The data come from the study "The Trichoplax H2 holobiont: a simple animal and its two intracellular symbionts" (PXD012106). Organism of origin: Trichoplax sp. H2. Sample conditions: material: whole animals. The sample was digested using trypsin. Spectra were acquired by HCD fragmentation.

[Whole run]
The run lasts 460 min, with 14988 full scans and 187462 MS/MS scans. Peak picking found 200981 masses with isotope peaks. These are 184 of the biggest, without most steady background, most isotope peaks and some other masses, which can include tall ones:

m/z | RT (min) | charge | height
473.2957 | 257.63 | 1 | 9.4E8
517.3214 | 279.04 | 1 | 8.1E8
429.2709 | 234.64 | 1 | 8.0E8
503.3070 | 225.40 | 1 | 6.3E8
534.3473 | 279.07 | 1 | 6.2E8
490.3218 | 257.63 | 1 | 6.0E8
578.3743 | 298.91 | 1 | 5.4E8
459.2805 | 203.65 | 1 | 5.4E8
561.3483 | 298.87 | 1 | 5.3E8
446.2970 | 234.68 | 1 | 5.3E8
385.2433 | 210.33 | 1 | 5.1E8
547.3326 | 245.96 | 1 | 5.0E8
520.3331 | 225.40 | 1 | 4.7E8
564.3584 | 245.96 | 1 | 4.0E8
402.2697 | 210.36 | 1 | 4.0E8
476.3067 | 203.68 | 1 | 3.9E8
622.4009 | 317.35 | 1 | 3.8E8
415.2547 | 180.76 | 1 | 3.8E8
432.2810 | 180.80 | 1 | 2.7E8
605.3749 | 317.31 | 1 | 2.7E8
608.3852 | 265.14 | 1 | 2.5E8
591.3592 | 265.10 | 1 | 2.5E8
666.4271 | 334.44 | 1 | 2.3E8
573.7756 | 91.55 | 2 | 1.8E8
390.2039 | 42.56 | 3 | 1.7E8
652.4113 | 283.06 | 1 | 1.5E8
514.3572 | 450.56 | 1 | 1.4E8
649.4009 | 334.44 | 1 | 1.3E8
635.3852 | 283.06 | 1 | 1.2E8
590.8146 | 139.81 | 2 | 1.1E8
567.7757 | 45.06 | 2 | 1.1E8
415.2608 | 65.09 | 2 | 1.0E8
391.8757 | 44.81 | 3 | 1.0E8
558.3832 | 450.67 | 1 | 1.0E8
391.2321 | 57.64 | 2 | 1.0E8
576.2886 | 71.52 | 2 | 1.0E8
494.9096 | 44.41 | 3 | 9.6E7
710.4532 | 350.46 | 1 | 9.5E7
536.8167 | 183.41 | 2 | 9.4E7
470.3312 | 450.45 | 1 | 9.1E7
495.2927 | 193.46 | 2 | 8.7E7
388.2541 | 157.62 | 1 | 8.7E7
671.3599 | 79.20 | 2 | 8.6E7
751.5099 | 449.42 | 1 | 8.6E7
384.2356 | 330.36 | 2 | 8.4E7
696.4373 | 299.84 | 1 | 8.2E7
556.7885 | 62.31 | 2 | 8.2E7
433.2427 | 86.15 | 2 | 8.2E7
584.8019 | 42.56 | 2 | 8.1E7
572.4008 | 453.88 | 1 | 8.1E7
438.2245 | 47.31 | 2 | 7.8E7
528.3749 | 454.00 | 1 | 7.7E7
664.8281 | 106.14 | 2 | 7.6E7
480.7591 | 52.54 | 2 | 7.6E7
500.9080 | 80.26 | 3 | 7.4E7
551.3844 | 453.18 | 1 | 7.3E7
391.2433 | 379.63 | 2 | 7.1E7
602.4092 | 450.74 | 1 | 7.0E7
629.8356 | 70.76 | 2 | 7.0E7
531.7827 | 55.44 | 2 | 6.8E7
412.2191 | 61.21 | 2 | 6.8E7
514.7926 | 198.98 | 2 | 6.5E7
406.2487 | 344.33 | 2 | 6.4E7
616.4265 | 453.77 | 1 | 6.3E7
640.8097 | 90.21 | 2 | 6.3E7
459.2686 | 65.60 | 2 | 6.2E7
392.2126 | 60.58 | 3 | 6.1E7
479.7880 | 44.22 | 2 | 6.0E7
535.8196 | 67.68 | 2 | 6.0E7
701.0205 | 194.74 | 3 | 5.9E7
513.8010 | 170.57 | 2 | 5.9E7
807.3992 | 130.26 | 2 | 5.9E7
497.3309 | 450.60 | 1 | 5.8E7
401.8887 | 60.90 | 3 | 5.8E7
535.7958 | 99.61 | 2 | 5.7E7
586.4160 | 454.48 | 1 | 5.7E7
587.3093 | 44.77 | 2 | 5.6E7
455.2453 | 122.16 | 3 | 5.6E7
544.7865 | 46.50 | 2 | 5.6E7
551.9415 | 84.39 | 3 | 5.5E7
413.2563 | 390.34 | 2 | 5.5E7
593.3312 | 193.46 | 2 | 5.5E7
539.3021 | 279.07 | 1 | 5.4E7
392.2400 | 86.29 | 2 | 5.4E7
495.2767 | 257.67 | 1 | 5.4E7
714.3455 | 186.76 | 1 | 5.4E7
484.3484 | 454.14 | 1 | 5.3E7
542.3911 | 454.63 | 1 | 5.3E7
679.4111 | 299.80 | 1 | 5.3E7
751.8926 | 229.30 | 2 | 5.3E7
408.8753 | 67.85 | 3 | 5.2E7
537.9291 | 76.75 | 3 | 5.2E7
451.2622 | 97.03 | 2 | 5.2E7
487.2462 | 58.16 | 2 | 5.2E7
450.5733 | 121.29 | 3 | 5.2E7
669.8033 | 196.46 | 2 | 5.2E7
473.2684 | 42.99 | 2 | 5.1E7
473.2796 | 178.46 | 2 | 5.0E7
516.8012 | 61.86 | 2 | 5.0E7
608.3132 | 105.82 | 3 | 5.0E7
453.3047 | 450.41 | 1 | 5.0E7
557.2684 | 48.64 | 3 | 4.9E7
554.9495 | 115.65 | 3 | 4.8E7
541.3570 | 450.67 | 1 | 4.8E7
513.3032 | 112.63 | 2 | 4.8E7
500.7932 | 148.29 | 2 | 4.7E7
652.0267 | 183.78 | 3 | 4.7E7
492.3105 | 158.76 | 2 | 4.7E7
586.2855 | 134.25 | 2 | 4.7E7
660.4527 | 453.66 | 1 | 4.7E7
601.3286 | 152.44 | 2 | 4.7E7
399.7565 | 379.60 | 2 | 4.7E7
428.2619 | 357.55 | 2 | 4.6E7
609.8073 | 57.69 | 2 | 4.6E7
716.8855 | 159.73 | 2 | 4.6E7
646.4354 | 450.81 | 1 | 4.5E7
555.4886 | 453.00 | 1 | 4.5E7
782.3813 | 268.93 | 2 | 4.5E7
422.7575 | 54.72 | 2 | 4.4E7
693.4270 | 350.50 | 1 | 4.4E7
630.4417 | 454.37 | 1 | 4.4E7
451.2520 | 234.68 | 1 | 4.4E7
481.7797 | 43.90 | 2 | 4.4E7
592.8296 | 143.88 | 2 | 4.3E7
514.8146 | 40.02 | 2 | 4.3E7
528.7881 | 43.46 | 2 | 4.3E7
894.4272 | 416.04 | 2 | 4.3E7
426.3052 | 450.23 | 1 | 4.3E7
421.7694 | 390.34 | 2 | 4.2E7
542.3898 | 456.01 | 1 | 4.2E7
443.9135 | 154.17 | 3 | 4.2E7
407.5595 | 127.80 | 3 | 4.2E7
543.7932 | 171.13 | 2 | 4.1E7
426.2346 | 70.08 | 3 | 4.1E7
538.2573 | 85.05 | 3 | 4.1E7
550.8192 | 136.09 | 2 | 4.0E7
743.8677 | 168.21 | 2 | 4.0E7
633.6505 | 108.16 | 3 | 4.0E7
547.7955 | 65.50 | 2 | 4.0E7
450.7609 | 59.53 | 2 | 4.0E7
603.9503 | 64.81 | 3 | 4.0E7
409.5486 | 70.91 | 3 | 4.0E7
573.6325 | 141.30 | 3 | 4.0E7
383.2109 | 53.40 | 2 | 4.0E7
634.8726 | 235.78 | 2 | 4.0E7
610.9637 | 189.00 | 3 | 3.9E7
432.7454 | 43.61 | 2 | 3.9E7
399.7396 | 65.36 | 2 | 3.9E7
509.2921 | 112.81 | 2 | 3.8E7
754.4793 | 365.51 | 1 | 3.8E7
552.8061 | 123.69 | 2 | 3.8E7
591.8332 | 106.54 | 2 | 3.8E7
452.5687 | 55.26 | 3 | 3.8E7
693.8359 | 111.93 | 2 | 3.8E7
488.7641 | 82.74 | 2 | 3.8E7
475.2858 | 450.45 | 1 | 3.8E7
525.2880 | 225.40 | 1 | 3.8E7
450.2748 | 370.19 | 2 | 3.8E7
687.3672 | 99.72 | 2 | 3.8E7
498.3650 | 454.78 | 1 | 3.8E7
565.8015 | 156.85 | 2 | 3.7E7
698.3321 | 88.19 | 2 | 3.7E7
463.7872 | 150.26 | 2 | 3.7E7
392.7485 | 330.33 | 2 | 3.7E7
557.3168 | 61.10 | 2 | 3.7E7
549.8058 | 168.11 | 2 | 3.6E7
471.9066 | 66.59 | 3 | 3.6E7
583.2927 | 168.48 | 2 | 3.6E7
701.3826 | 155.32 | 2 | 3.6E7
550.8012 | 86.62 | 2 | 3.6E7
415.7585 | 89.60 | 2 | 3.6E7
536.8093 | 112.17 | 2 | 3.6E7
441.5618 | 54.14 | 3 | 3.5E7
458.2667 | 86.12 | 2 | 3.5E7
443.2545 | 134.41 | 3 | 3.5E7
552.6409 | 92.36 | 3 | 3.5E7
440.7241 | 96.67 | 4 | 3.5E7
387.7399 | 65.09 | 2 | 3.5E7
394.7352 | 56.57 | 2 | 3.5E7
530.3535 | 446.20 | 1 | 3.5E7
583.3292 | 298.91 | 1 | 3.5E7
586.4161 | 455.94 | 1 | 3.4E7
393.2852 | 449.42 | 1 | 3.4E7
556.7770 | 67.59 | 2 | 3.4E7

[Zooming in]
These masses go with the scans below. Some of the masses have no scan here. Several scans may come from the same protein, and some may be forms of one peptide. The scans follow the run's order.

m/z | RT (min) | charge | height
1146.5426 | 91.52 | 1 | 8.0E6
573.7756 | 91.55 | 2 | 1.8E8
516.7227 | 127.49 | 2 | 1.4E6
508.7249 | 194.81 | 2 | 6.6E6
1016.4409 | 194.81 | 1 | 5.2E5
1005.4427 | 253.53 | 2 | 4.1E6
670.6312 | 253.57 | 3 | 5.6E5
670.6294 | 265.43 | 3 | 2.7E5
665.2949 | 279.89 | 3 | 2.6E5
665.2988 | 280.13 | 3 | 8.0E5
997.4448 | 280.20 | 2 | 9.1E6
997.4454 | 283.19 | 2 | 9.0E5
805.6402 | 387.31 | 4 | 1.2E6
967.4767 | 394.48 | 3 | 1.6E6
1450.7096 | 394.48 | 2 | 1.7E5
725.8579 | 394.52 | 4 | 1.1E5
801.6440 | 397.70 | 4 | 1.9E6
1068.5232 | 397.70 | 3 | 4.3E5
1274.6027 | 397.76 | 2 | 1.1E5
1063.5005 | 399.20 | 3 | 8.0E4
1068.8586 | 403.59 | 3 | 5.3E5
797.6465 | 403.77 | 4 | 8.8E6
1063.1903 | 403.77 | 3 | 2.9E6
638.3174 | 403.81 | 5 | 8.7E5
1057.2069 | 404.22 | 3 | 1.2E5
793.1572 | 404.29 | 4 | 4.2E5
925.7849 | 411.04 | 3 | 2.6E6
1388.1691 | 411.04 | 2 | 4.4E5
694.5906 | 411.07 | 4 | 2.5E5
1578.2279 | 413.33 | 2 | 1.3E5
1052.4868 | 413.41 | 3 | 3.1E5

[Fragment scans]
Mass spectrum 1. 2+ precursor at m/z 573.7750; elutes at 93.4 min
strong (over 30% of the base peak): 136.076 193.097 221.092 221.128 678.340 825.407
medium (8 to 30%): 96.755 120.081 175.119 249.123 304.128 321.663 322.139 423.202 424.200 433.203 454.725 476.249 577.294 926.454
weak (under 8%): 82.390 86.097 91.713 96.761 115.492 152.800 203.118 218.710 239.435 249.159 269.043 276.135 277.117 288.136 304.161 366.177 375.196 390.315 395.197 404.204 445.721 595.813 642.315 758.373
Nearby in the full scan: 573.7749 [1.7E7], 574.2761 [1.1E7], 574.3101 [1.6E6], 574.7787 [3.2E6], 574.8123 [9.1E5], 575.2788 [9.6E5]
Potential peptides:
1) GYTFTTTAER [firm]
Explained peaks:
120.081	imm. F
136.076	imm. Y
175.119	y1
193.097	a2
221.092	b2
221.128	int(TF-CO)
249.123	int(TF)
304.128	b3-H2O
304.161	y2
322.139	b3
375.196	y3
404.204	y7-H2O^2+
454.725	y8-H2O^2+
476.249	y4
577.294	y5
678.340	y6
825.407	y7
926.454	y8

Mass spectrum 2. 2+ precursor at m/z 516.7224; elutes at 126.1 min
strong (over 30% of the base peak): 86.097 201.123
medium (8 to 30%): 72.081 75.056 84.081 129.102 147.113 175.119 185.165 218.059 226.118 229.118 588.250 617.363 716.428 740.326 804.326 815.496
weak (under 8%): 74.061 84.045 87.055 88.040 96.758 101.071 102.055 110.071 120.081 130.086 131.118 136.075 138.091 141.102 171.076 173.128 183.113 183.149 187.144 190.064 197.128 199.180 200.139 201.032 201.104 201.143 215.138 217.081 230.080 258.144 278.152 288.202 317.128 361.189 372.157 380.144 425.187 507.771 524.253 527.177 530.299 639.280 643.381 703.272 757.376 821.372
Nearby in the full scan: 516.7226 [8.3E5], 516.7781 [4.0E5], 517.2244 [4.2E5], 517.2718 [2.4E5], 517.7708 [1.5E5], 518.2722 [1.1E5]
Potential peptides:
1) DLTDYM[+15.9949]MK [good]
Explained peaks:
74.061	imm. T
84.081	imm. K-NH3
86.097	imm. L/I
88.040	a1
129.102	y1-H2O
130.086	y1-NH3
136.075	imm. Y
147.113	y1
187.144	int(LT-CO)
197.128	int(LT-H2O)
201.123	a2
215.138	int(LT)
217.081	int(TD)
229.118	b2
278.152	y2
361.189	y3-CH4SO
380.144	int(TDY)
425.187	y3
524.253	y4-CH4SO
527.177	int(TDYM[+15.9949])
588.250	y4
639.280	y5-CH4SO
703.272	y5
740.326	y6-CH4SO
804.326	y6
Probably co-isolated: GC[+57.0215]VVTLVER, charge 2, m/z 516.78; its peaks: y1 175.119, b2 218.059, b3 317.128, y5 617.363, y6 716.428, y7 815.496

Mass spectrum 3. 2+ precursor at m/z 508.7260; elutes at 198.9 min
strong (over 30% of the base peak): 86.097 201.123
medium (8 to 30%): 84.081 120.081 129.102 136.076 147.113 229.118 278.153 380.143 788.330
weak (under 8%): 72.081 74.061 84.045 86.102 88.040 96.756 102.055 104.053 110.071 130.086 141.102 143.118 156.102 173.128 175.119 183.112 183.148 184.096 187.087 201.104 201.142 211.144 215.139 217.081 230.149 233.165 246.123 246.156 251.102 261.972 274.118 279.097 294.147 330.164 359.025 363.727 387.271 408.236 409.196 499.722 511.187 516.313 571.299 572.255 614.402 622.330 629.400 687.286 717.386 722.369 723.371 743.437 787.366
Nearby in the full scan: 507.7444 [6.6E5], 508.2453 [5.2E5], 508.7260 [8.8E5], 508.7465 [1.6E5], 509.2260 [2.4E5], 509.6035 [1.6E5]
Against scan 2, the neutral mass is about 15.99 Da lighter. The peaks in common include that scan's b2, y1 and y2. Moved by the same mass: scan 2's y3 to 409.196, y4 to 572.255, y5 to 687.286, y6 to 788.330.
Potential peptides:
1) DLTDYMMK [firm]
Explained peaks:
74.061	imm. T
84.081	imm. K-NH3
86.097	imm. L/I
88.040	a1
104.053	imm. M
129.102	y1-H2O
130.086	y1-NH3
136.076	imm. Y
147.113	y1
201.123	a2
215.139	int(LT)
217.081	int(TD)
229.118	b2
251.102	int(DY-CO)
278.153	y2
279.097	int(DY)
330.164	b3
380.143	int(TDY)
409.196	y3
499.722	precursor-H2O^2+
511.187	int(TDYM)
572.255	y4
687.286	y5
788.330	y6

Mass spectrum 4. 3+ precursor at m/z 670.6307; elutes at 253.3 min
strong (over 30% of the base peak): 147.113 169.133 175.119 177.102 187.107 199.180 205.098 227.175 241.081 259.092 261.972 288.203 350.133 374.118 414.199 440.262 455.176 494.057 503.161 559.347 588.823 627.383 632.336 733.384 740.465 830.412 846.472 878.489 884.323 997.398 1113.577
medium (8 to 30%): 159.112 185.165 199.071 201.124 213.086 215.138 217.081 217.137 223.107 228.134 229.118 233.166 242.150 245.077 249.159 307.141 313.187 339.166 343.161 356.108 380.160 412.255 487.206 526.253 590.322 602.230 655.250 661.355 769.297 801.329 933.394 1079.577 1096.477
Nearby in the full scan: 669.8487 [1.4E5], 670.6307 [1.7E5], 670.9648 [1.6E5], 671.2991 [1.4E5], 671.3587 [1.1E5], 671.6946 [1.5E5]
Potential peptides:
1) [+42.0106]-SEEDVQALVIDNGSGM[+15.9949]C[+57.0215]K [firm]
Explained peaks:
147.113	y1
241.081	b2-H2O
259.092	b2
307.141	y2
503.161	b4
602.230	b5
655.250	y6
769.297	y7
801.329	b7
884.323	y8
997.398	y9
1096.477	y10

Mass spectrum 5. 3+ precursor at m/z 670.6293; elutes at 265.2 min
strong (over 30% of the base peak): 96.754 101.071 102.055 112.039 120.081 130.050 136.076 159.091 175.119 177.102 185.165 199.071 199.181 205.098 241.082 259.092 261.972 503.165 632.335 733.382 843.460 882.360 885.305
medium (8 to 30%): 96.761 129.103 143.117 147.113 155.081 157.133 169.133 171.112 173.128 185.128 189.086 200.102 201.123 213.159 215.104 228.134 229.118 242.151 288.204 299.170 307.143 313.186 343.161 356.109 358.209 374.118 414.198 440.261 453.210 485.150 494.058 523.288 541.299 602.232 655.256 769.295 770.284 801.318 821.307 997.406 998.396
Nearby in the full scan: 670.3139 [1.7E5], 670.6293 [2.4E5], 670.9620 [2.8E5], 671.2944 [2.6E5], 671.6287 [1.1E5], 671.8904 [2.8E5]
The same precursor as scan 4, but 12 min later. Recurring here: scan 4's b4, b5, b7, y1, y2, y6, y7 and y9.
Potential peptides:
1) [+42.0106]-SEEDVQALVIDNGSGM[+15.9949]C[+57.0215]K [firm]
Explained peaks:
101.071	imm. Q
102.055	a1
129.103	y1-H2O
130.050	b1
147.113	y1
241.082	b2-H2O
259.092	b2
299.170	int(VQA)
307.143	y2
313.186	int(QAL)
343.161	int(DVQ)
356.109	int(EED-H2O)
374.118	int(EED)
414.198	int(DVQA)
485.150	b4-H2O
503.165	b4
602.232	b5
655.256	y6
769.295	y7
801.318	b7
997.406	y9

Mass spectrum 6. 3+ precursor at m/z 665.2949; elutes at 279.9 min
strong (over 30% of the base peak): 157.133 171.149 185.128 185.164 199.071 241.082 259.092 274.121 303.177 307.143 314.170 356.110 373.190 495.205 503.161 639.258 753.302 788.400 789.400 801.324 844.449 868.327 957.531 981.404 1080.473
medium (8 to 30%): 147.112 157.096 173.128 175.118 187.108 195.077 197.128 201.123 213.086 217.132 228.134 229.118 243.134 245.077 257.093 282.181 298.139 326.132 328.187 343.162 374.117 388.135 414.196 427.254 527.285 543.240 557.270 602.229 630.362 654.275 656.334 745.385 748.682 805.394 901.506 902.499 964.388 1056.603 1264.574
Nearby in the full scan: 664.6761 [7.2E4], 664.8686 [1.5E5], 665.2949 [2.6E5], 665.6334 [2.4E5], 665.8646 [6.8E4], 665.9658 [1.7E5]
Relative to scan 5, this peptide measures about 16.00 Da lighter. Shared peaks include that scan's b2, b4, b5, b7, y1 and y2. Shifted by that mass: that scan's y6 to 639.258, y7 to 753.302, y9 to 981.404.
Potential peptides:
1) [+42.0106]-SEEDVQALVIDNGSGMC[+57.0215]K [good]
Explained peaks:
147.112	y1
241.082	b2-H2O
259.092	b2
307.143	y2
328.187	int(VID)
343.162	int(DVQ)
356.110	int(EED-H2O)
374.117	int(EED)
388.135	b3
414.196	int(DVQA)
495.205	y4
503.161	b4
602.229	b5
639.258	y6
753.302	y7
801.324	b7
868.327	y8
964.388	y9-NH3
981.404	y9
1080.473	y10
Probably co-isolated: LC[+57.0215]VIVDVIDQR, charge 2, m/z 665.36; its peaks: y1 175.118, b2 274.121, y2 303.177, b3 373.190, y6 745.385, y7 844.449, y8 957.531, y9 1056.603

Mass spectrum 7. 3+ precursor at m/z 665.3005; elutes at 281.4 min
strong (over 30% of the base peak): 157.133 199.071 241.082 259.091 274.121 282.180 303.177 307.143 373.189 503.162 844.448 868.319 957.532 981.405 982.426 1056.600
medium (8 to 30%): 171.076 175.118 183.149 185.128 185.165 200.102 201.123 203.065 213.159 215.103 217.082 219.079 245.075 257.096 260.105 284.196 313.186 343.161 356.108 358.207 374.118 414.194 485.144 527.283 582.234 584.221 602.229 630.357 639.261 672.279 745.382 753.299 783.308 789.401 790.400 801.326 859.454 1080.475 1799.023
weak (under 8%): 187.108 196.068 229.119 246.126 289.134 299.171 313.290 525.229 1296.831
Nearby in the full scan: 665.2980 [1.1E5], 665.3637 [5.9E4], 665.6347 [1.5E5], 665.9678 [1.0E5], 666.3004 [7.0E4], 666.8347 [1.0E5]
The same precursor as scan 6, but 2 min later. Recurring here: that scan's b5, b7, y2, y6, y7, y8, y9 and y10.
Potential peptides:
1) [+42.0106]-SEEDVQALVIDNGSGMC[+57.0215]K [good]
Explained peaks:
241.082	b2-H2O
259.091	b2
284.196	int(ALV)
289.134	y2-H2O
299.171	int(VQA)
307.143	y2
313.186	int(QAL)
343.161	int(DVQ)
356.108	int(EED-H2O)
374.118	int(EED)
414.194	int(DVQA)
485.144	b4-H2O
503.162	b4
582.234	y5
584.221	b5-H2O
602.229	b5
639.261	y6
753.299	y7
783.308	b7-H2O
801.326	b7
868.319	y8
981.405	y9
1080.475	y10
Probably co-isolated: LC[+57.0215]VIVDVIDQR, charge 2, m/z 665.37; its peaks: y1 175.118, b2 274.121, y2 303.177, b3 373.189, y5 630.357, y6 745.382, y7 844.448, y8 957.532, y9 1056.600

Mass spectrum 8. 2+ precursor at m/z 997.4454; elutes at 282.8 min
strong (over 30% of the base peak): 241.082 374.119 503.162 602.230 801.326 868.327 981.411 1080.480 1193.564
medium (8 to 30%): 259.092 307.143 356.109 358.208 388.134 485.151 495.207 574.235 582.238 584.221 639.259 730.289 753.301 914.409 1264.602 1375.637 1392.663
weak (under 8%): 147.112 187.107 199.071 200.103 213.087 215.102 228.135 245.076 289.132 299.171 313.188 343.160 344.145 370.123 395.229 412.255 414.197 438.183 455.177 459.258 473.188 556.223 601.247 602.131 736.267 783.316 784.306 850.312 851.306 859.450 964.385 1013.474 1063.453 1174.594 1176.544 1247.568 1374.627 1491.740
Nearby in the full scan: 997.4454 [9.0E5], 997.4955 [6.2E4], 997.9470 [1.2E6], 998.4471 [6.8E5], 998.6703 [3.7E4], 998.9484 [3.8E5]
Same neutral mass as scan 7, in a different charge state. The peaks in common include that scan's b7, y2, y5, y6, y7, y8, y9 and y10.
Potential peptides:
1) [+42.0106]-SEEDVQALVIDNGSGMC[+57.0215]K [firm]
Explained peaks:
147.112	y1
187.107	int(DV-CO)
200.103	int(QA)
215.102	int(DV)
228.135	int(VQ)
241.082	b2-H2O
245.076	int(ED)
259.092	b2
289.132	y2-H2O
299.171	int(VQA)
307.143	y2
313.188	int(QAL)
343.160	int(DVQ)
344.145	int(EDV)
356.109	int(EED-H2O)
370.123	b3-H2O
374.119	int(EED)
388.134	b3
412.255	int(VQAL)
414.197	int(DVQA)
438.183	y3
473.188	int(EEDV)
485.151	b4-H2O
495.207	y4
503.162	b4
574.235	a5
582.238	y5
584.221	b5-H2O
602.230	b5
639.259	y6
730.289	b6
753.301	y7
783.316	b7-H2O
784.306	b7-NH3
801.326	b7
850.312	y8-H2O
851.306	y8-NH3
868.327	y8
914.409	b8
964.385	y9-NH3
981.411	y9
1013.474	b9
1063.453	y10-NH3
1080.480	y10
1176.544	y11-NH3
1193.564	y11
1247.568	y12-NH3
1264.602	y12
1375.637	y13-NH3
1392.663	y13
1491.740	y14

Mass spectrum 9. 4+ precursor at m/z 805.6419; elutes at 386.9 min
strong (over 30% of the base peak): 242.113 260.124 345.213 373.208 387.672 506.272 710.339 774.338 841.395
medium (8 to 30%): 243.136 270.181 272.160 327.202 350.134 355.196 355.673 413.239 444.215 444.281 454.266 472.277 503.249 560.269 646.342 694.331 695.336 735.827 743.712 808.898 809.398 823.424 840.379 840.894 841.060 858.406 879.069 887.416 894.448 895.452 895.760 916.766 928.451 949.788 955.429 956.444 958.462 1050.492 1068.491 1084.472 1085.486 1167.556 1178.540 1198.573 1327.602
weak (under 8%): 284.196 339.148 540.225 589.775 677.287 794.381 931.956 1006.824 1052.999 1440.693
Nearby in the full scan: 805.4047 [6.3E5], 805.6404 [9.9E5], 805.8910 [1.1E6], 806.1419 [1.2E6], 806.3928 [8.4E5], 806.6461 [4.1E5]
Potential peptides:
1) TTGIVLDSGDGVSHTVPIYEGYALPHAM[+15.9949]M[+15.9949]R [good]
Explained peaks:
242.113	b3-H2O
260.124	b3
270.181	int(GIV)
272.160	int(TGI)
339.148	y5^2+
345.213	a4
350.134	int(YEG)
355.196	b4-H2O
355.673	y6-CH4SO^2+
373.208	b4
387.672	y6^2+
444.215	y7^2+
444.281	a5
454.266	b5-H2O
472.277	b5
503.249	int(PIYE)
540.225	y4
560.269	int(PIYEG)
589.775	y10^2+
677.287	y5
710.339	y6-CH4SO
735.827	y12^2+
774.338	y6
808.898	y14-CH4SO^2+
809.398	y14-CH4SO^2+ isotope
823.424	y7-CH4SO
840.894	y14^2+
879.069	y24^3+
887.416	y7
916.766	y25^3+
931.956	y16-H2O^2+
949.788	y26^3+
958.462	y8
1052.999	y18^2+
1178.540	y10
1440.693	b15

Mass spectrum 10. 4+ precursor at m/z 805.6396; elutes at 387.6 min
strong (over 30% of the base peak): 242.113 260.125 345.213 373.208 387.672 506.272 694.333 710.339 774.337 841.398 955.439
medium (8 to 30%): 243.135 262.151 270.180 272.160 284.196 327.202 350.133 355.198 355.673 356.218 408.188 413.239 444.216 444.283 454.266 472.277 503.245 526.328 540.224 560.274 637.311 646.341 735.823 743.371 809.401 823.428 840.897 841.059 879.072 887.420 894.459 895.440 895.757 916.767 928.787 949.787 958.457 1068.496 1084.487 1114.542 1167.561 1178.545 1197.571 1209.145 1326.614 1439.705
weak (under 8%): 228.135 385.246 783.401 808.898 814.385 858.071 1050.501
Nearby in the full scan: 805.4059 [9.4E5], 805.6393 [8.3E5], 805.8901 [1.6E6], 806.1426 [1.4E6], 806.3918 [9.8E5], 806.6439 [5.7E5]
The same precursor as scan 9. The peaks in common include scan 9's y7^2+, y8, y10, y12^2+, y14^2+, y24^3+, y25^3+ and y26^3+.
Potential peptides:
1) TTGIVLDSGDGVSHTVPIYEGYALPHAM[+15.9949]M[+15.9949]R [good]
Explained peaks:
242.113	b3-H2O
260.125	b3
270.180	int(GIV)
272.160	int(TGI)
345.213	a4
350.133	int(YEG)
355.198	b4-H2O
355.673	y6-CH4SO^2+
373.208	b4
387.672	y6^2+
444.216	y7^2+
444.283	a5
454.266	b5-H2O
472.277	b5
540.224	y4
560.274	int(PIYEG)
710.339	y6-CH4SO
735.823	y12^2+
774.337	y6
808.898	y14-CH4SO^2+
809.401	y14-CH4SO^2+ isotope
823.428	y7-CH4SO
840.897	y14^2+
879.072	y24^3+
887.420	y7
894.459	y8-CH4SO
916.767	y25^3+
949.787	y26^3+
958.457	y8
1114.542	y10-CH4SO
1178.545	y10
Probably co-isolated: AVIELENFGMPFSR, charge 2, m/z 805.41; its peaks: y2 262.151, b3 284.196, b4 413.239, y4 506.272, y5 637.311, y6 694.333, y7 841.398, y8 955.439, y9 1084.487, y10 1197.571, y11 1326.614, y12 1439.705

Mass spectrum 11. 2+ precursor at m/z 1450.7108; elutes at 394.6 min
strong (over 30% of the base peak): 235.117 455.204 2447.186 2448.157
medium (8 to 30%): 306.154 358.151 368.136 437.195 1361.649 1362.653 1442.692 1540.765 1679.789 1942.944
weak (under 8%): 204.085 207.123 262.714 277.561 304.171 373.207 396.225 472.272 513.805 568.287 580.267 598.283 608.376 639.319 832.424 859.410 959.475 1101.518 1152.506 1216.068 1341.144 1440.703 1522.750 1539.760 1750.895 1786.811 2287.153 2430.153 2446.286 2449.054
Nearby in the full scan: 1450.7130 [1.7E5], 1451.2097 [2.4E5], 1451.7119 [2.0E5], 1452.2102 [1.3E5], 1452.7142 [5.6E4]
Against scan 10, this peptide measures about 319.12 Da lighter. Shared peaks include scan 10's b4 and b5. Shifted by that mass: that scan's y6 to 455.204 (y4 here), y7 to 568.287 (y5 here), y8 to 639.319 (y6 here), y10 to 859.410 (y8 here).
Potential peptides:
1) TTGIVLDSGDGVSHTVPIYEGYALPHAM [good]
Explained peaks:
306.154	int(PHA)
358.151	y3
373.207	b4
437.195	y4-H2O
455.204	y4
472.272	b5
568.287	y5
639.319	y6
859.410	y8
959.475	b10
1361.649	y12
1362.653	y12 isotope
1440.703	b15
1442.692	y13-H2O
1539.760	b16

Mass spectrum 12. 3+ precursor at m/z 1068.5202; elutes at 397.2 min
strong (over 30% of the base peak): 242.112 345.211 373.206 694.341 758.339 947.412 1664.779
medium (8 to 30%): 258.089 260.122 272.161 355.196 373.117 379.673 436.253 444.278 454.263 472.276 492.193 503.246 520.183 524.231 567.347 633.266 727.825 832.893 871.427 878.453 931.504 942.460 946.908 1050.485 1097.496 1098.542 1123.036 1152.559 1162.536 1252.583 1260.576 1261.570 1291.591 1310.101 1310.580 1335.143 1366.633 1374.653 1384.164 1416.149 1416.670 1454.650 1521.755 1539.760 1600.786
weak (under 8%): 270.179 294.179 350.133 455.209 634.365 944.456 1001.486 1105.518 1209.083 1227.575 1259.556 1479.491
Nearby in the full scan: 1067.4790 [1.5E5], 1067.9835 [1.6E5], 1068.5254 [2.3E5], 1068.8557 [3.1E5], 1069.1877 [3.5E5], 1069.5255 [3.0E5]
Against scan 10, the neutral mass is about 15.99 Da lighter. The peaks in common include scan 10's b3, b4 and b5. Moved by the same mass, divided by the ion's charge: that scan's y4 to 524.231, y6 to 758.339, y6^2+ to 379.673, y7 to 871.427, y8 to 942.460.
Potential peptides:
1) TTGIVLDSGDGVSHTVPIYEGYALPHAMM[+15.9949]R [tentative]
2) TTGIVLDSGDGVSHTVPIYEGYALPHAM[+15.9949]MR [tentative]
The peaks do not settle the modification site.
Explained peaks under the best match:
242.112	b3-H2O
260.122	b3
270.179	int(GIV)
272.161	int(TGI)
345.211	a4
350.133	int(YEG)
355.196	b4-H2O
373.206	b4
379.673	y6^2+
444.278	a5
454.263	b5-H2O
472.276	b5
503.246	int(PIYE)
524.231	y4
567.347	b6-H2O
694.341	y6-CH4SO
727.825	y12^2+
758.339	y6
832.893	y14^2+
871.427	y7
942.460	y8
1001.486	y17^2+
1098.542	y10-CH4SO
1105.518	y9
1123.036	y20^2+
1162.536	y10
1209.083	y22^2+
1252.583	y23^2+
1291.591	y11
1310.101	y24^2+
1366.633	y25^2+
1384.164	y26-CH4SO^2+
1416.149	y26^2+
1454.650	y12
1521.755	b16-H2O
1539.760	b16
1600.786	y14-CH4SO
1664.779	y14

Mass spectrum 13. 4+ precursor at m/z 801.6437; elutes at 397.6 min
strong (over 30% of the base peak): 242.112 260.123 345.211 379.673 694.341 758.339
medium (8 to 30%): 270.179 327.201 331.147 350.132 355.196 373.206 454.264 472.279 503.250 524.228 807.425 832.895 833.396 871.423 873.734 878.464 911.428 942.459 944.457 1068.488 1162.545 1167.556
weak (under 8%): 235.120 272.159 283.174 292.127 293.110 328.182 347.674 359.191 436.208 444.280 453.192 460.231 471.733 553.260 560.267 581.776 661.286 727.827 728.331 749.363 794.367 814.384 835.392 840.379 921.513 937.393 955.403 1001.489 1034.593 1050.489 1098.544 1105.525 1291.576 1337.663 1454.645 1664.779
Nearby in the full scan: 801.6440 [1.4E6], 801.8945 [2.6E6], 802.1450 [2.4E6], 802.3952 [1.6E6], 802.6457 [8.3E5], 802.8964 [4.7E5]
Against scan 10, the neutral mass is about 15.98 Da lighter. The peaks in common include scan 10's b3, b4 and b5. Shifted by that mass, divided by the ion's charge: that scan's y4 to 524.228, y6 to 758.339, y6^2+ to 379.673, y7 to 871.423, y8 to 942.459.
Potential peptides:
1) TTGIVLDSGDGVSHTVPIYEGYALPHAMM[+15.9949]R [tentative]
2) TTGIVLDSGDGVSHTVPIYEGYALPHAM[+15.9949]MR [tentative]
The peaks do not settle the modification site.
Explained peaks under the best match:
235.120	int(PH)
242.112	b3-H2O
260.123	b3
270.179	int(GIV)
272.159	int(TGI)
292.127	int(GYA)
293.110	int(YE)
328.182	int(VLD)
331.147	y5^2+
345.211	a4
347.674	y6-CH4SO^2+
350.132	int(YEG)
355.196	b4-H2O
373.206	b4
379.673	y6^2+
444.280	a5
453.192	y3
454.264	b5-H2O
460.231	y4-CH4SO
471.733	y8^2+
472.279	b5
503.250	int(PIYE)
524.228	y4
553.260	y9^2+
560.267	int(PIYEG)
581.776	y10^2+
661.286	y5
694.341	y6-CH4SO
727.827	y12^2+
728.331	y12^2+ isotope
758.339	y6
807.425	y7-CH4SO
832.895	y14^2+
833.396	y14^2+ isotope
835.392	y23^3+
871.423	y7
873.734	y24^3+
878.464	y8-CH4SO
911.428	y25^3+
942.459	y8
944.457	y26^3+
1001.489	y17^2+
1098.544	y10-CH4SO
1105.525	y9
1162.545	y10
1291.576	y11
1454.645	y12
1664.779	y14

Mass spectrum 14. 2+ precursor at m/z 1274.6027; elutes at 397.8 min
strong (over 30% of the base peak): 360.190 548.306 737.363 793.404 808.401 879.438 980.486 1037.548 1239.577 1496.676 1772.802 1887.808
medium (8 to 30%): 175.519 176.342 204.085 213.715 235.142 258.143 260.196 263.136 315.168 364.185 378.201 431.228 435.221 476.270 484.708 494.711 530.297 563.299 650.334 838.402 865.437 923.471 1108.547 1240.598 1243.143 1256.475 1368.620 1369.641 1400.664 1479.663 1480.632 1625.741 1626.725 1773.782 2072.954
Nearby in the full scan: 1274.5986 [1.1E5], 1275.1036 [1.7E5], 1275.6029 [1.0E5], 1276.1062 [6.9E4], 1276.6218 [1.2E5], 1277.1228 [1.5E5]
Potential peptides:
1) LTYVALDFEQEMQTAASSSSLEK [good]
Explained peaks:
235.142	int(YV-CO)
258.143	y2-H2O
263.136	int(YV)
360.190	b3-H2O
364.185	int(TYV)
378.201	b3
435.221	int(TYVA)
476.270	y4
530.297	b5-H2O
548.306	b5
563.299	y5
650.334	y6
737.363	y7
808.401	y8
879.438	y9
923.471	b8
980.486	y10
1108.547	y11
1239.577	y12
1368.620	y13
1479.663	y14-NH3
1496.676	y14
1625.741	y15
1772.802	y16
1887.808	y17
2072.954	b19

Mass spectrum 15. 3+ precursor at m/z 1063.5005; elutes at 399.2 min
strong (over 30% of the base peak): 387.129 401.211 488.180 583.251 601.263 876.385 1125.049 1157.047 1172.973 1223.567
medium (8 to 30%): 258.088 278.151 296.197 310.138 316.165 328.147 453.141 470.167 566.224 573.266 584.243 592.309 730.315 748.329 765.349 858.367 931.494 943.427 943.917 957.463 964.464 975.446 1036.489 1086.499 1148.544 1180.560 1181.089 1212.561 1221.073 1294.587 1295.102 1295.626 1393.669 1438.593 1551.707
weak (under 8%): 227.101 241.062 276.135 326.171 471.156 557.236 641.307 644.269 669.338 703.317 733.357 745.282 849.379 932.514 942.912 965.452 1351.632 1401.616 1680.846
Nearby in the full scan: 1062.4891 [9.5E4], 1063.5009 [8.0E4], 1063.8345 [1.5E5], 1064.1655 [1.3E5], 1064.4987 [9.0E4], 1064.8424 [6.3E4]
Potential peptides:
1) C[+57.0215]PETLFQPAFIGM[+15.9949]ESAGIHETTYNSIMK [good]
Explained peaks:
227.101	int(PE)
258.088	b2
276.135	int(FQ)
278.151	y2
310.138	int(PET-H2O)
316.165	int(PAF)
328.147	int(PET)
387.129	b3
470.167	b4-H2O
488.180	b4
573.266	a5
583.251	b5-H2O
592.309	y5
601.263	b5
730.315	b6-H2O
748.329	b6
858.367	b7-H2O
876.385	b7
942.912	y17^2+
957.463	y8
1086.499	y9
1148.544	y21-NH3^2+
1157.047	y21^2+
1212.561	y22-NH3^2+
1221.073	y22^2+
1223.567	y10
1294.587	y23^2+
1393.669	y12

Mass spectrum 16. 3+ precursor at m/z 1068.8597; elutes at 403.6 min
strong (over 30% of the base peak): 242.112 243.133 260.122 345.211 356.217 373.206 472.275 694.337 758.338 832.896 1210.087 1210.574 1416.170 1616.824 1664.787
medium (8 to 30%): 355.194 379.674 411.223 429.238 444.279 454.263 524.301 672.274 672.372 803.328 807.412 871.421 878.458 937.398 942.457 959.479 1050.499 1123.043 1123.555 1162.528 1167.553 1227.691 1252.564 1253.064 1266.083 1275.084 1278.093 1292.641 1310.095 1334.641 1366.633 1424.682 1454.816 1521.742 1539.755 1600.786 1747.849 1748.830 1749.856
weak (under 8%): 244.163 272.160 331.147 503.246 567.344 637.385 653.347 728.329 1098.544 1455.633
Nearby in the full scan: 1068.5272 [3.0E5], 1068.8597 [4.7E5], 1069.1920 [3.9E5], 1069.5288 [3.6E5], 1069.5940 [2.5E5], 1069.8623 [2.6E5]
Potential peptides:
1) TTGIVLDSGDGVSHTVPIYEGYALPHAM[+15.9949]MR as its M+1 isotope [tentative]
2) TTGIVLDSGDGVSHTVPIYEGYALPHAMM[+15.9949]R as its M+1 isotope [tentative]
The peaks do not settle the modification site.
Explained peaks under the best match:
242.112	b3-H2O
260.122	b3
272.160	int(TGI)
331.147	y5^2+
345.211	a4
355.194	b4-H2O
373.206	b4
379.674	y6^2+
444.279	a5
454.263	b5-H2O
472.275	b5
503.246	int(PIYE)
567.344	b6-H2O
694.337	y6-CH4SO
758.338	y6
832.896	y14^2+
871.421	y7
878.458	y8-CH4SO
942.457	y8
1098.544	y10-CH4SO
1123.043	y20^2+
1278.093	y24-CH4SO^2+
1310.095	y24^2+
1334.641	y25-CH4SO^2+
1366.633	y25^2+
1416.170	y26^2+
1521.742	b16-H2O
1539.755	b16
1600.786	y14-CH4SO
1664.787	y14

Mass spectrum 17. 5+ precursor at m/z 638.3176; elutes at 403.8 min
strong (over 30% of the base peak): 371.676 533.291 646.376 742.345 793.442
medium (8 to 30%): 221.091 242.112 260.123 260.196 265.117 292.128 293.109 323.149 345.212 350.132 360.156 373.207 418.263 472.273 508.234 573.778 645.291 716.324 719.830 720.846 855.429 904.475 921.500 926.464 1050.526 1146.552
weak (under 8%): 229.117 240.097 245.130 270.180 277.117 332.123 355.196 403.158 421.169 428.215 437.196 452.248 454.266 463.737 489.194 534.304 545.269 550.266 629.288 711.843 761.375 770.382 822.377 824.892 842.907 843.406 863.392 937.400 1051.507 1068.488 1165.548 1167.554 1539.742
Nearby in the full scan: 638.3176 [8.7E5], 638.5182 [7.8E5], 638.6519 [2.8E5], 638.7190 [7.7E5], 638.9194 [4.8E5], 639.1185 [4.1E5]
Compared with scan 10, this peptide measures about 31.98 Da lighter. Recurring here: scan 10's b3, b4 and b5. Shifted by that mass, divided by the ion's charge: that scan's y4 to 508.234, y6 to 742.345, y6^2+ to 371.676, y7 to 855.429, y7^2+ to 428.215.
Potential peptides:
1) TTGIVLDSGDGVSHTVPIYEGYALPHAMMR [good]
Explained peaks:
221.091	int(GY)
229.117	int(LD)
242.112	b3-H2O
260.123	b3
265.117	int(YE-CO)
270.180	int(GIV)
292.128	int(GYA)
293.109	int(YE)
323.149	y5^2+
332.123	int(YEG-H2O)
345.212	a4
350.132	int(YEG)
355.196	b4-H2O
371.676	y6^2+
373.207	b4
421.169	int(EGYA)
428.215	y7^2+
437.196	y3
454.266	b5-H2O
463.737	y8^2+
472.273	b5
508.234	y4
545.269	y9^2+
550.266	y14^3+
573.778	y10^2+
629.288	y11-H2O^2+
645.291	y5
711.843	b15-H2O^2+
719.830	y12^2+
720.846	b15^2+
742.345	y6
761.375	b16-H2O^2+
770.382	b16^2+
824.892	y14^2+
855.429	y7
926.464	y8
1146.552	y10
1539.742	b16

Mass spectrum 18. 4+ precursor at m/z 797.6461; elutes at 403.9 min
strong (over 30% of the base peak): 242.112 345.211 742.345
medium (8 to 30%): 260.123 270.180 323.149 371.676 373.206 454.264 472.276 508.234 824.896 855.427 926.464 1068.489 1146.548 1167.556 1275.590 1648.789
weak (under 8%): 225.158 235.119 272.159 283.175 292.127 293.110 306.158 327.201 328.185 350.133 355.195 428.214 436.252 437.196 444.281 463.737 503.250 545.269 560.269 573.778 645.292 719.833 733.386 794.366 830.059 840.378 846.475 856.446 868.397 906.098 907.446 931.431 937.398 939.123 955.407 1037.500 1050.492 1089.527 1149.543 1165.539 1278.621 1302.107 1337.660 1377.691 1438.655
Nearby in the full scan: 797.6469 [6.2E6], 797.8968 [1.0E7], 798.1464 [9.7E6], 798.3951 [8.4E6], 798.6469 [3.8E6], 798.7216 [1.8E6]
Same neutral mass as scan 17, at another charge and at about the same time. Recurring here: scan 17's y7^2+, y8, y8^2+, y9^2+, y10, y10^2+, y12^2+ and y14^2+.
Potential peptides:
1) TTGIVLDSGDGVSHTVPIYEGYALPHAMMR [firm]
Explained peaks:
235.119	int(PH)
242.112	b3-H2O
260.123	b3
270.180	int(GIV)
272.159	int(TGI)
292.127	int(GYA)
293.110	int(YE)
306.158	y2
323.149	y5^2+
328.185	int(VLD)
345.211	a4
350.133	int(YEG)
355.195	b4-H2O
371.676	y6^2+
373.206	b4
428.214	y7^2+
437.196	y3
444.281	a5
454.264	b5-H2O
463.737	y8^2+
472.276	b5
503.250	int(PIYE)
508.234	y4
545.269	y9^2+
560.269	int(PIYEG)
573.778	y10^2+
645.292	y5
719.833	y12^2+
742.345	y6
824.896	y14^2+
830.059	y23^3+
855.427	y7
868.397	y24^3+
906.098	y25^3+
926.464	y8
939.123	y26^3+
1089.527	y9
1146.548	y10
1275.590	y11
1302.107	y24^2+
1438.655	y12
1648.789	y14

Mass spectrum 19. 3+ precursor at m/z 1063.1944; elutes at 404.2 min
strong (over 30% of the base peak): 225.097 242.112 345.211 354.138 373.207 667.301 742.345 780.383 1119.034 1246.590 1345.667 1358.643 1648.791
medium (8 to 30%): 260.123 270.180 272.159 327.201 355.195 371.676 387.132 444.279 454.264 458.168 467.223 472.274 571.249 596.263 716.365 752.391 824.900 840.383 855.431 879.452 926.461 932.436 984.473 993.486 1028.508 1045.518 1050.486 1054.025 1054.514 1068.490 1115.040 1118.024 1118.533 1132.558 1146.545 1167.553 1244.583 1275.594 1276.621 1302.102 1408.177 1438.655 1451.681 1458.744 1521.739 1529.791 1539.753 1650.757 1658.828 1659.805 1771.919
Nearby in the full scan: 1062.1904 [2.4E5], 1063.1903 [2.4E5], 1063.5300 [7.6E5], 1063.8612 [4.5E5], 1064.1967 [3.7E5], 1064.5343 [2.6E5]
Same neutral mass as scan 18, at another charge and at about the same time. Recurring here: scan 18's y7, y8, y10, y11, y12, y14, y14^2+ and y24^2+.
Potential peptides:
1) TTGIVLDSGDGVSHTVPIYEGYALPHAMMR [good]
Explained peaks:
225.097	int(SH)
242.112	b3-H2O
260.123	b3
270.180	int(GIV)
272.159	int(TGI)
345.211	a4
355.195	b4-H2O
371.676	y6^2+
373.207	b4
444.279	a5
454.264	b5-H2O
472.274	b5
742.345	y6
824.900	y14^2+
855.431	y7
926.461	y8
984.473	y17-H2O^2+
993.486	y17^2+
1115.040	y20^2+
1146.545	y10
1244.583	y23^2+
1275.594	y11
1302.102	y24^2+
1358.643	y25^2+
1408.177	y26^2+
1438.655	y12
1521.739	b16-H2O
1539.753	b16
1648.791	y14

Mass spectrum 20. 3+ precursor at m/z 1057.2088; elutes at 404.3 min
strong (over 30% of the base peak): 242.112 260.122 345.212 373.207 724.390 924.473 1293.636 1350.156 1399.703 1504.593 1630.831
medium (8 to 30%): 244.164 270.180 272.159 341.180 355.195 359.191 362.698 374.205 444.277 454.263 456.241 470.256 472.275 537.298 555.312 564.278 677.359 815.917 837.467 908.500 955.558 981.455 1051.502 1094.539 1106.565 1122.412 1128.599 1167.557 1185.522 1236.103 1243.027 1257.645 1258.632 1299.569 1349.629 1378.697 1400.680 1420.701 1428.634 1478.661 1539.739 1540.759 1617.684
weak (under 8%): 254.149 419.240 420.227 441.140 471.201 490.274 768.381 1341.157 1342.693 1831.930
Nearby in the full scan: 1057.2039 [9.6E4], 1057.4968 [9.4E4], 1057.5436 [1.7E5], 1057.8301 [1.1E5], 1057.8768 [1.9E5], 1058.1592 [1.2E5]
Compared with scan 11, the neutral mass is about 269.20 Da heavier. The peaks in common include scan 11's b4, b5 and b16. Shifted by that mass: that scan's y4 to 724.390 (y6 here), y5 to 837.467 (y7 here), y6 to 908.500 (y8 here), y8 to 1128.599 (y10 here), y12 to 1630.831 (y14 here).
Potential peptides:
1) TTGIVLDSGDGVSHTVPIYEGYALPHAMIR [good]
Explained peaks:
242.112	b3-H2O
254.149	int(TGI-H2O)
260.122	b3
270.180	int(GIV)
272.159	int(TGI)
345.212	a4
355.195	b4-H2O
362.698	y6^2+
373.207	b4
374.205	int(PIY)
419.240	y3
444.277	a5
454.263	b5-H2O
472.275	b5
490.274	y4
724.390	y6
815.917	y14^2+
837.467	y7
908.500	y8
1128.599	y10
1257.645	y11
1341.157	y25-NH3^2+
1420.701	y12
1539.739	b16
1630.831	y14

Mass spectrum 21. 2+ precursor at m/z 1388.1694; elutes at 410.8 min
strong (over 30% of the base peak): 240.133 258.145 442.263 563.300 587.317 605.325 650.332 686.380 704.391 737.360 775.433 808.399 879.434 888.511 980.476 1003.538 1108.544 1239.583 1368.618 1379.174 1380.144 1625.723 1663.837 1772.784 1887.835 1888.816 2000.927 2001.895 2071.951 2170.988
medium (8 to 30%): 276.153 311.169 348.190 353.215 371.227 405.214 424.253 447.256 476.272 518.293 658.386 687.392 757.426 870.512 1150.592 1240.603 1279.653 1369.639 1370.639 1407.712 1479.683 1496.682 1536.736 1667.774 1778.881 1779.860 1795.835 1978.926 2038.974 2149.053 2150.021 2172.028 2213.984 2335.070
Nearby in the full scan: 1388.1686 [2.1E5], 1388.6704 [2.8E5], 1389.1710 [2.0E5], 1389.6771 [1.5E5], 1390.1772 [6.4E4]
Potential peptides:
1) EKLAYVALDFEQEMQTAASSSSLEK [firm]
Explained peaks:
240.133	b2-H2O
258.145	b2
276.153	y2
348.190	int(LAY)
353.215	b3-H2O
371.227	b3
405.214	int(AYVA)
424.253	b4-H2O
442.263	b4
447.256	int(LAYV)
476.272	y4
563.300	y5
587.317	b5-H2O
605.325	b5
650.332	y6
686.380	b6-H2O
704.391	b6
737.360	y7
757.426	b7-H2O
775.433	b7
808.399	y8
870.512	b8-H2O
879.434	y9
888.511	b8
980.476	y10
1003.538	b9
1108.544	y11
1150.592	b10
1239.583	y12
1279.653	b11
1368.618	y13
1379.174	precursor-H2O^2+
1407.712	b12
1496.682	y14
1536.736	b13
1625.723	y15
1667.774	b14
1772.784	y16
1795.835	b15
1887.835	y17
2000.927	y18
2038.974	b18
2071.951	y19
2170.988	y20

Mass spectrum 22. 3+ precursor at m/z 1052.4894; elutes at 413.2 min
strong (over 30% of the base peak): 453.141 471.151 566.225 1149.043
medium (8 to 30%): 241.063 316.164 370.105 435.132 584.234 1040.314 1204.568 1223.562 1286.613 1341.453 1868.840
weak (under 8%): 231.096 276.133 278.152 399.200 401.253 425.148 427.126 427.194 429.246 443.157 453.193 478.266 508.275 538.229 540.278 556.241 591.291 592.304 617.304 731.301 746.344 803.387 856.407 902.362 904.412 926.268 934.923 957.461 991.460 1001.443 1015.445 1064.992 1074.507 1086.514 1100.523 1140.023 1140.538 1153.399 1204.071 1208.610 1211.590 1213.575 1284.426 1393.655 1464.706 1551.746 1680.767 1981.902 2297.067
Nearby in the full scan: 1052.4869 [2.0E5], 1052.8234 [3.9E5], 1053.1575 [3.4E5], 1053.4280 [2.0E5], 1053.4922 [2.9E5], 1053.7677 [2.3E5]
Compared with scan 15, the neutral mass is about 33.03 Da lighter. Shared peaks include that scan's y2, y5, y8, y9, y10 and y12.
Potential peptides:
1) C[+39.9949]PETLFQPAFIGMESAGIHETTYNSIMK [fair]
Explained peaks:
231.096	int(ET)
241.063	b2
276.133	int(FQ)
278.152	y2
316.164	int(PAF)
370.105	b3
429.246	int(PAFI)
443.157	a4
453.141	b4-H2O
471.151	b4
478.266	y4
556.241	a5
566.225	b5-H2O
584.234	b5
592.304	y5
617.304	int(PAFIGM)
731.301	b6
856.407	y7
934.923	y17^2+
957.461	y8
991.460	y18^2+
1064.992	y19^2+
1086.514	y9
1100.523	y20^2+
1140.023	y21-H2O^2+
1140.538	y21-NH3^2+
1149.043	y21^2+
1204.071	y22-H2O^2+
1204.568	y22-NH3^2+
1223.562	y10
1286.613	y23^2+
1393.655	y12
1464.706	y13
1551.746	y14
1680.767	y15
1868.840	y17
1981.902	y18
2297.067	y21

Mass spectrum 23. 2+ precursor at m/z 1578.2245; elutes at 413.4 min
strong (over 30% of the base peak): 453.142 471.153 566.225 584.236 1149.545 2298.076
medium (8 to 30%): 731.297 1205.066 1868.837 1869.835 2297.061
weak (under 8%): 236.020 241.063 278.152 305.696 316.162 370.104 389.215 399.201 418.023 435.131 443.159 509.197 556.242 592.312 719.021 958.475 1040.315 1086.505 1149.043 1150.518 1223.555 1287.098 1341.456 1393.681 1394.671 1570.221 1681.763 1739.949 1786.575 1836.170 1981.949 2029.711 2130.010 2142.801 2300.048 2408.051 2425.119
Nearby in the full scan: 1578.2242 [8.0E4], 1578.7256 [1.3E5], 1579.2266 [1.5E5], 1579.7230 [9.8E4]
Compared with scan 15, the neutral mass is about 33.05 Da lighter. Recurring here: that scan's y2, y5, y9, y10 and y12.
Potential peptides:
1) C[+39.9949]PETLFQPAFIGMESAGIHETTYNSIMK [fair]
Explained peaks:
241.063	b2
278.152	y2
316.162	int(PAF)
370.104	b3
389.215	int(LFQ)
443.159	a4
453.142	b4-H2O
471.153	b4
556.242	a5
566.225	b5-H2O
584.236	b5
592.312	y5
731.297	b6
1086.505	y9
1149.043	y21^2+
1150.518	b21^2+
1223.555	y10
1393.681	y12
1868.837	y17
1869.835	y17 isotope
1981.949	y18
2297.061	y21
2300.048	b21
2425.119	y22

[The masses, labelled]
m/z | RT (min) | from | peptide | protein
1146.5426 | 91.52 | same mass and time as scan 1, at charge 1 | GYTFTTTAER | actin
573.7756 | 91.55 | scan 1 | GYTFTTTAER | actin
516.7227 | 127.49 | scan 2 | DLTDYM[+15.9949]MK | actin
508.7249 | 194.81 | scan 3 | DLTDYMMK | actin
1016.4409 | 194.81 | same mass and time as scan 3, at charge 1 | DLTDYMMK | actin
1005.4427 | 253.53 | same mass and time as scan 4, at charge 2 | [+42.0106]-SEEDVQALVIDNGSGM[+15.9949]C[+57.0215]K | actin
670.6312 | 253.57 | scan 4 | [+42.0106]-SEEDVQALVIDNGSGM[+15.9949]C[+57.0215]K | actin
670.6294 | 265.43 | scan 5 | [+42.0106]-SEEDVQALVIDNGSGM[+15.9949]C[+57.0215]K | actin
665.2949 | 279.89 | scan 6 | [+42.0106]-SEEDVQALVIDNGSGMC[+57.0215]K | actin
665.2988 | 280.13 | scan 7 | [+42.0106]-SEEDVQALVIDNGSGMC[+57.0215]K | actin
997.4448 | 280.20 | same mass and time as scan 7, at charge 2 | [+42.0106]-SEEDVQALVIDNGSGMC[+57.0215]K | actin
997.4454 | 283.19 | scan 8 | [+42.0106]-SEEDVQALVIDNGSGMC[+57.0215]K | actin
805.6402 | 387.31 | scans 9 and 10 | TTGIVLDSGDGVSHTVPIYEGYALPHAM[+15.9949]M[+15.9949]R | actin
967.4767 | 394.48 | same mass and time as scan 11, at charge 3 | TTGIVLDSGDGVSHTVPIYEGYALPHAM | actin
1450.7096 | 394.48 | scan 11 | TTGIVLDSGDGVSHTVPIYEGYALPHAM | actin
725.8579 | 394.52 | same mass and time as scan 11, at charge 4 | TTGIVLDSGDGVSHTVPIYEGYALPHAM | actin
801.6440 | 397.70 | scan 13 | TTGIVLDSGDGVSHTVPIYEGYALPHAMM[+15.9949]R (site uncertain) | actin
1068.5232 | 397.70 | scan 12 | TTGIVLDSGDGVSHTVPIYEGYALPHAMM[+15.9949]R (site uncertain) | actin
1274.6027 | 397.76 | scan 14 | LTYVALDFEQEMQTAASSSSLEK | a variant or close relative of actin
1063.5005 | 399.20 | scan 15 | C[+57.0215]PETLFQPAFIGM[+15.9949]ESAGIHETTYNSIMK | a variant or close relative of actin
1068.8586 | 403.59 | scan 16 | TTGIVLDSGDGVSHTVPIYEGYALPHAM[+15.9949]MR as its M+1 isotope (site uncertain) | actin
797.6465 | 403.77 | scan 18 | TTGIVLDSGDGVSHTVPIYEGYALPHAMMR | actin
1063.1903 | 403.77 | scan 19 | TTGIVLDSGDGVSHTVPIYEGYALPHAMMR | actin
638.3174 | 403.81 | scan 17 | TTGIVLDSGDGVSHTVPIYEGYALPHAMMR | actin
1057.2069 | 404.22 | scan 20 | TTGIVLDSGDGVSHTVPIYEGYALPHAMIR | a variant or close relative of actin
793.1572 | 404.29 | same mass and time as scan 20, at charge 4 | TTGIVLDSGDGVSHTVPIYEGYALPHAMIR | a variant or close relative of actin
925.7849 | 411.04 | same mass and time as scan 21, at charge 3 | EKLAYVALDFEQEMQTAASSSSLEK | actin
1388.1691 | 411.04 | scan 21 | EKLAYVALDFEQEMQTAASSSSLEK | actin
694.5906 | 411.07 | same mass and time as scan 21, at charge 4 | EKLAYVALDFEQEMQTAASSSSLEK | actin
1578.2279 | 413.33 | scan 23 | C[+39.9949]PETLFQPAFIGMESAGIHETTYNSIMK (uncertain) | a variant or close relative of actin, if the peptide is right
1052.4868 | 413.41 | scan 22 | C[+39.9949]PETLFQPAFIGMESAGIHETTYNSIMK (uncertain) | a variant or close relative of actin, if the peptide is right

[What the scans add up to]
- Scans 1, 2, 3, 4, 5, 6, 7, 8, 9, 10, 11, 12, 13, 14, 15, 16, 17, 18, 19, 20 and 21: 9 peptides of Actin (actin, Q7YTV5, Trichoplax adhaerens) or of its close relatives. Scans 22 and 23 may belong here too.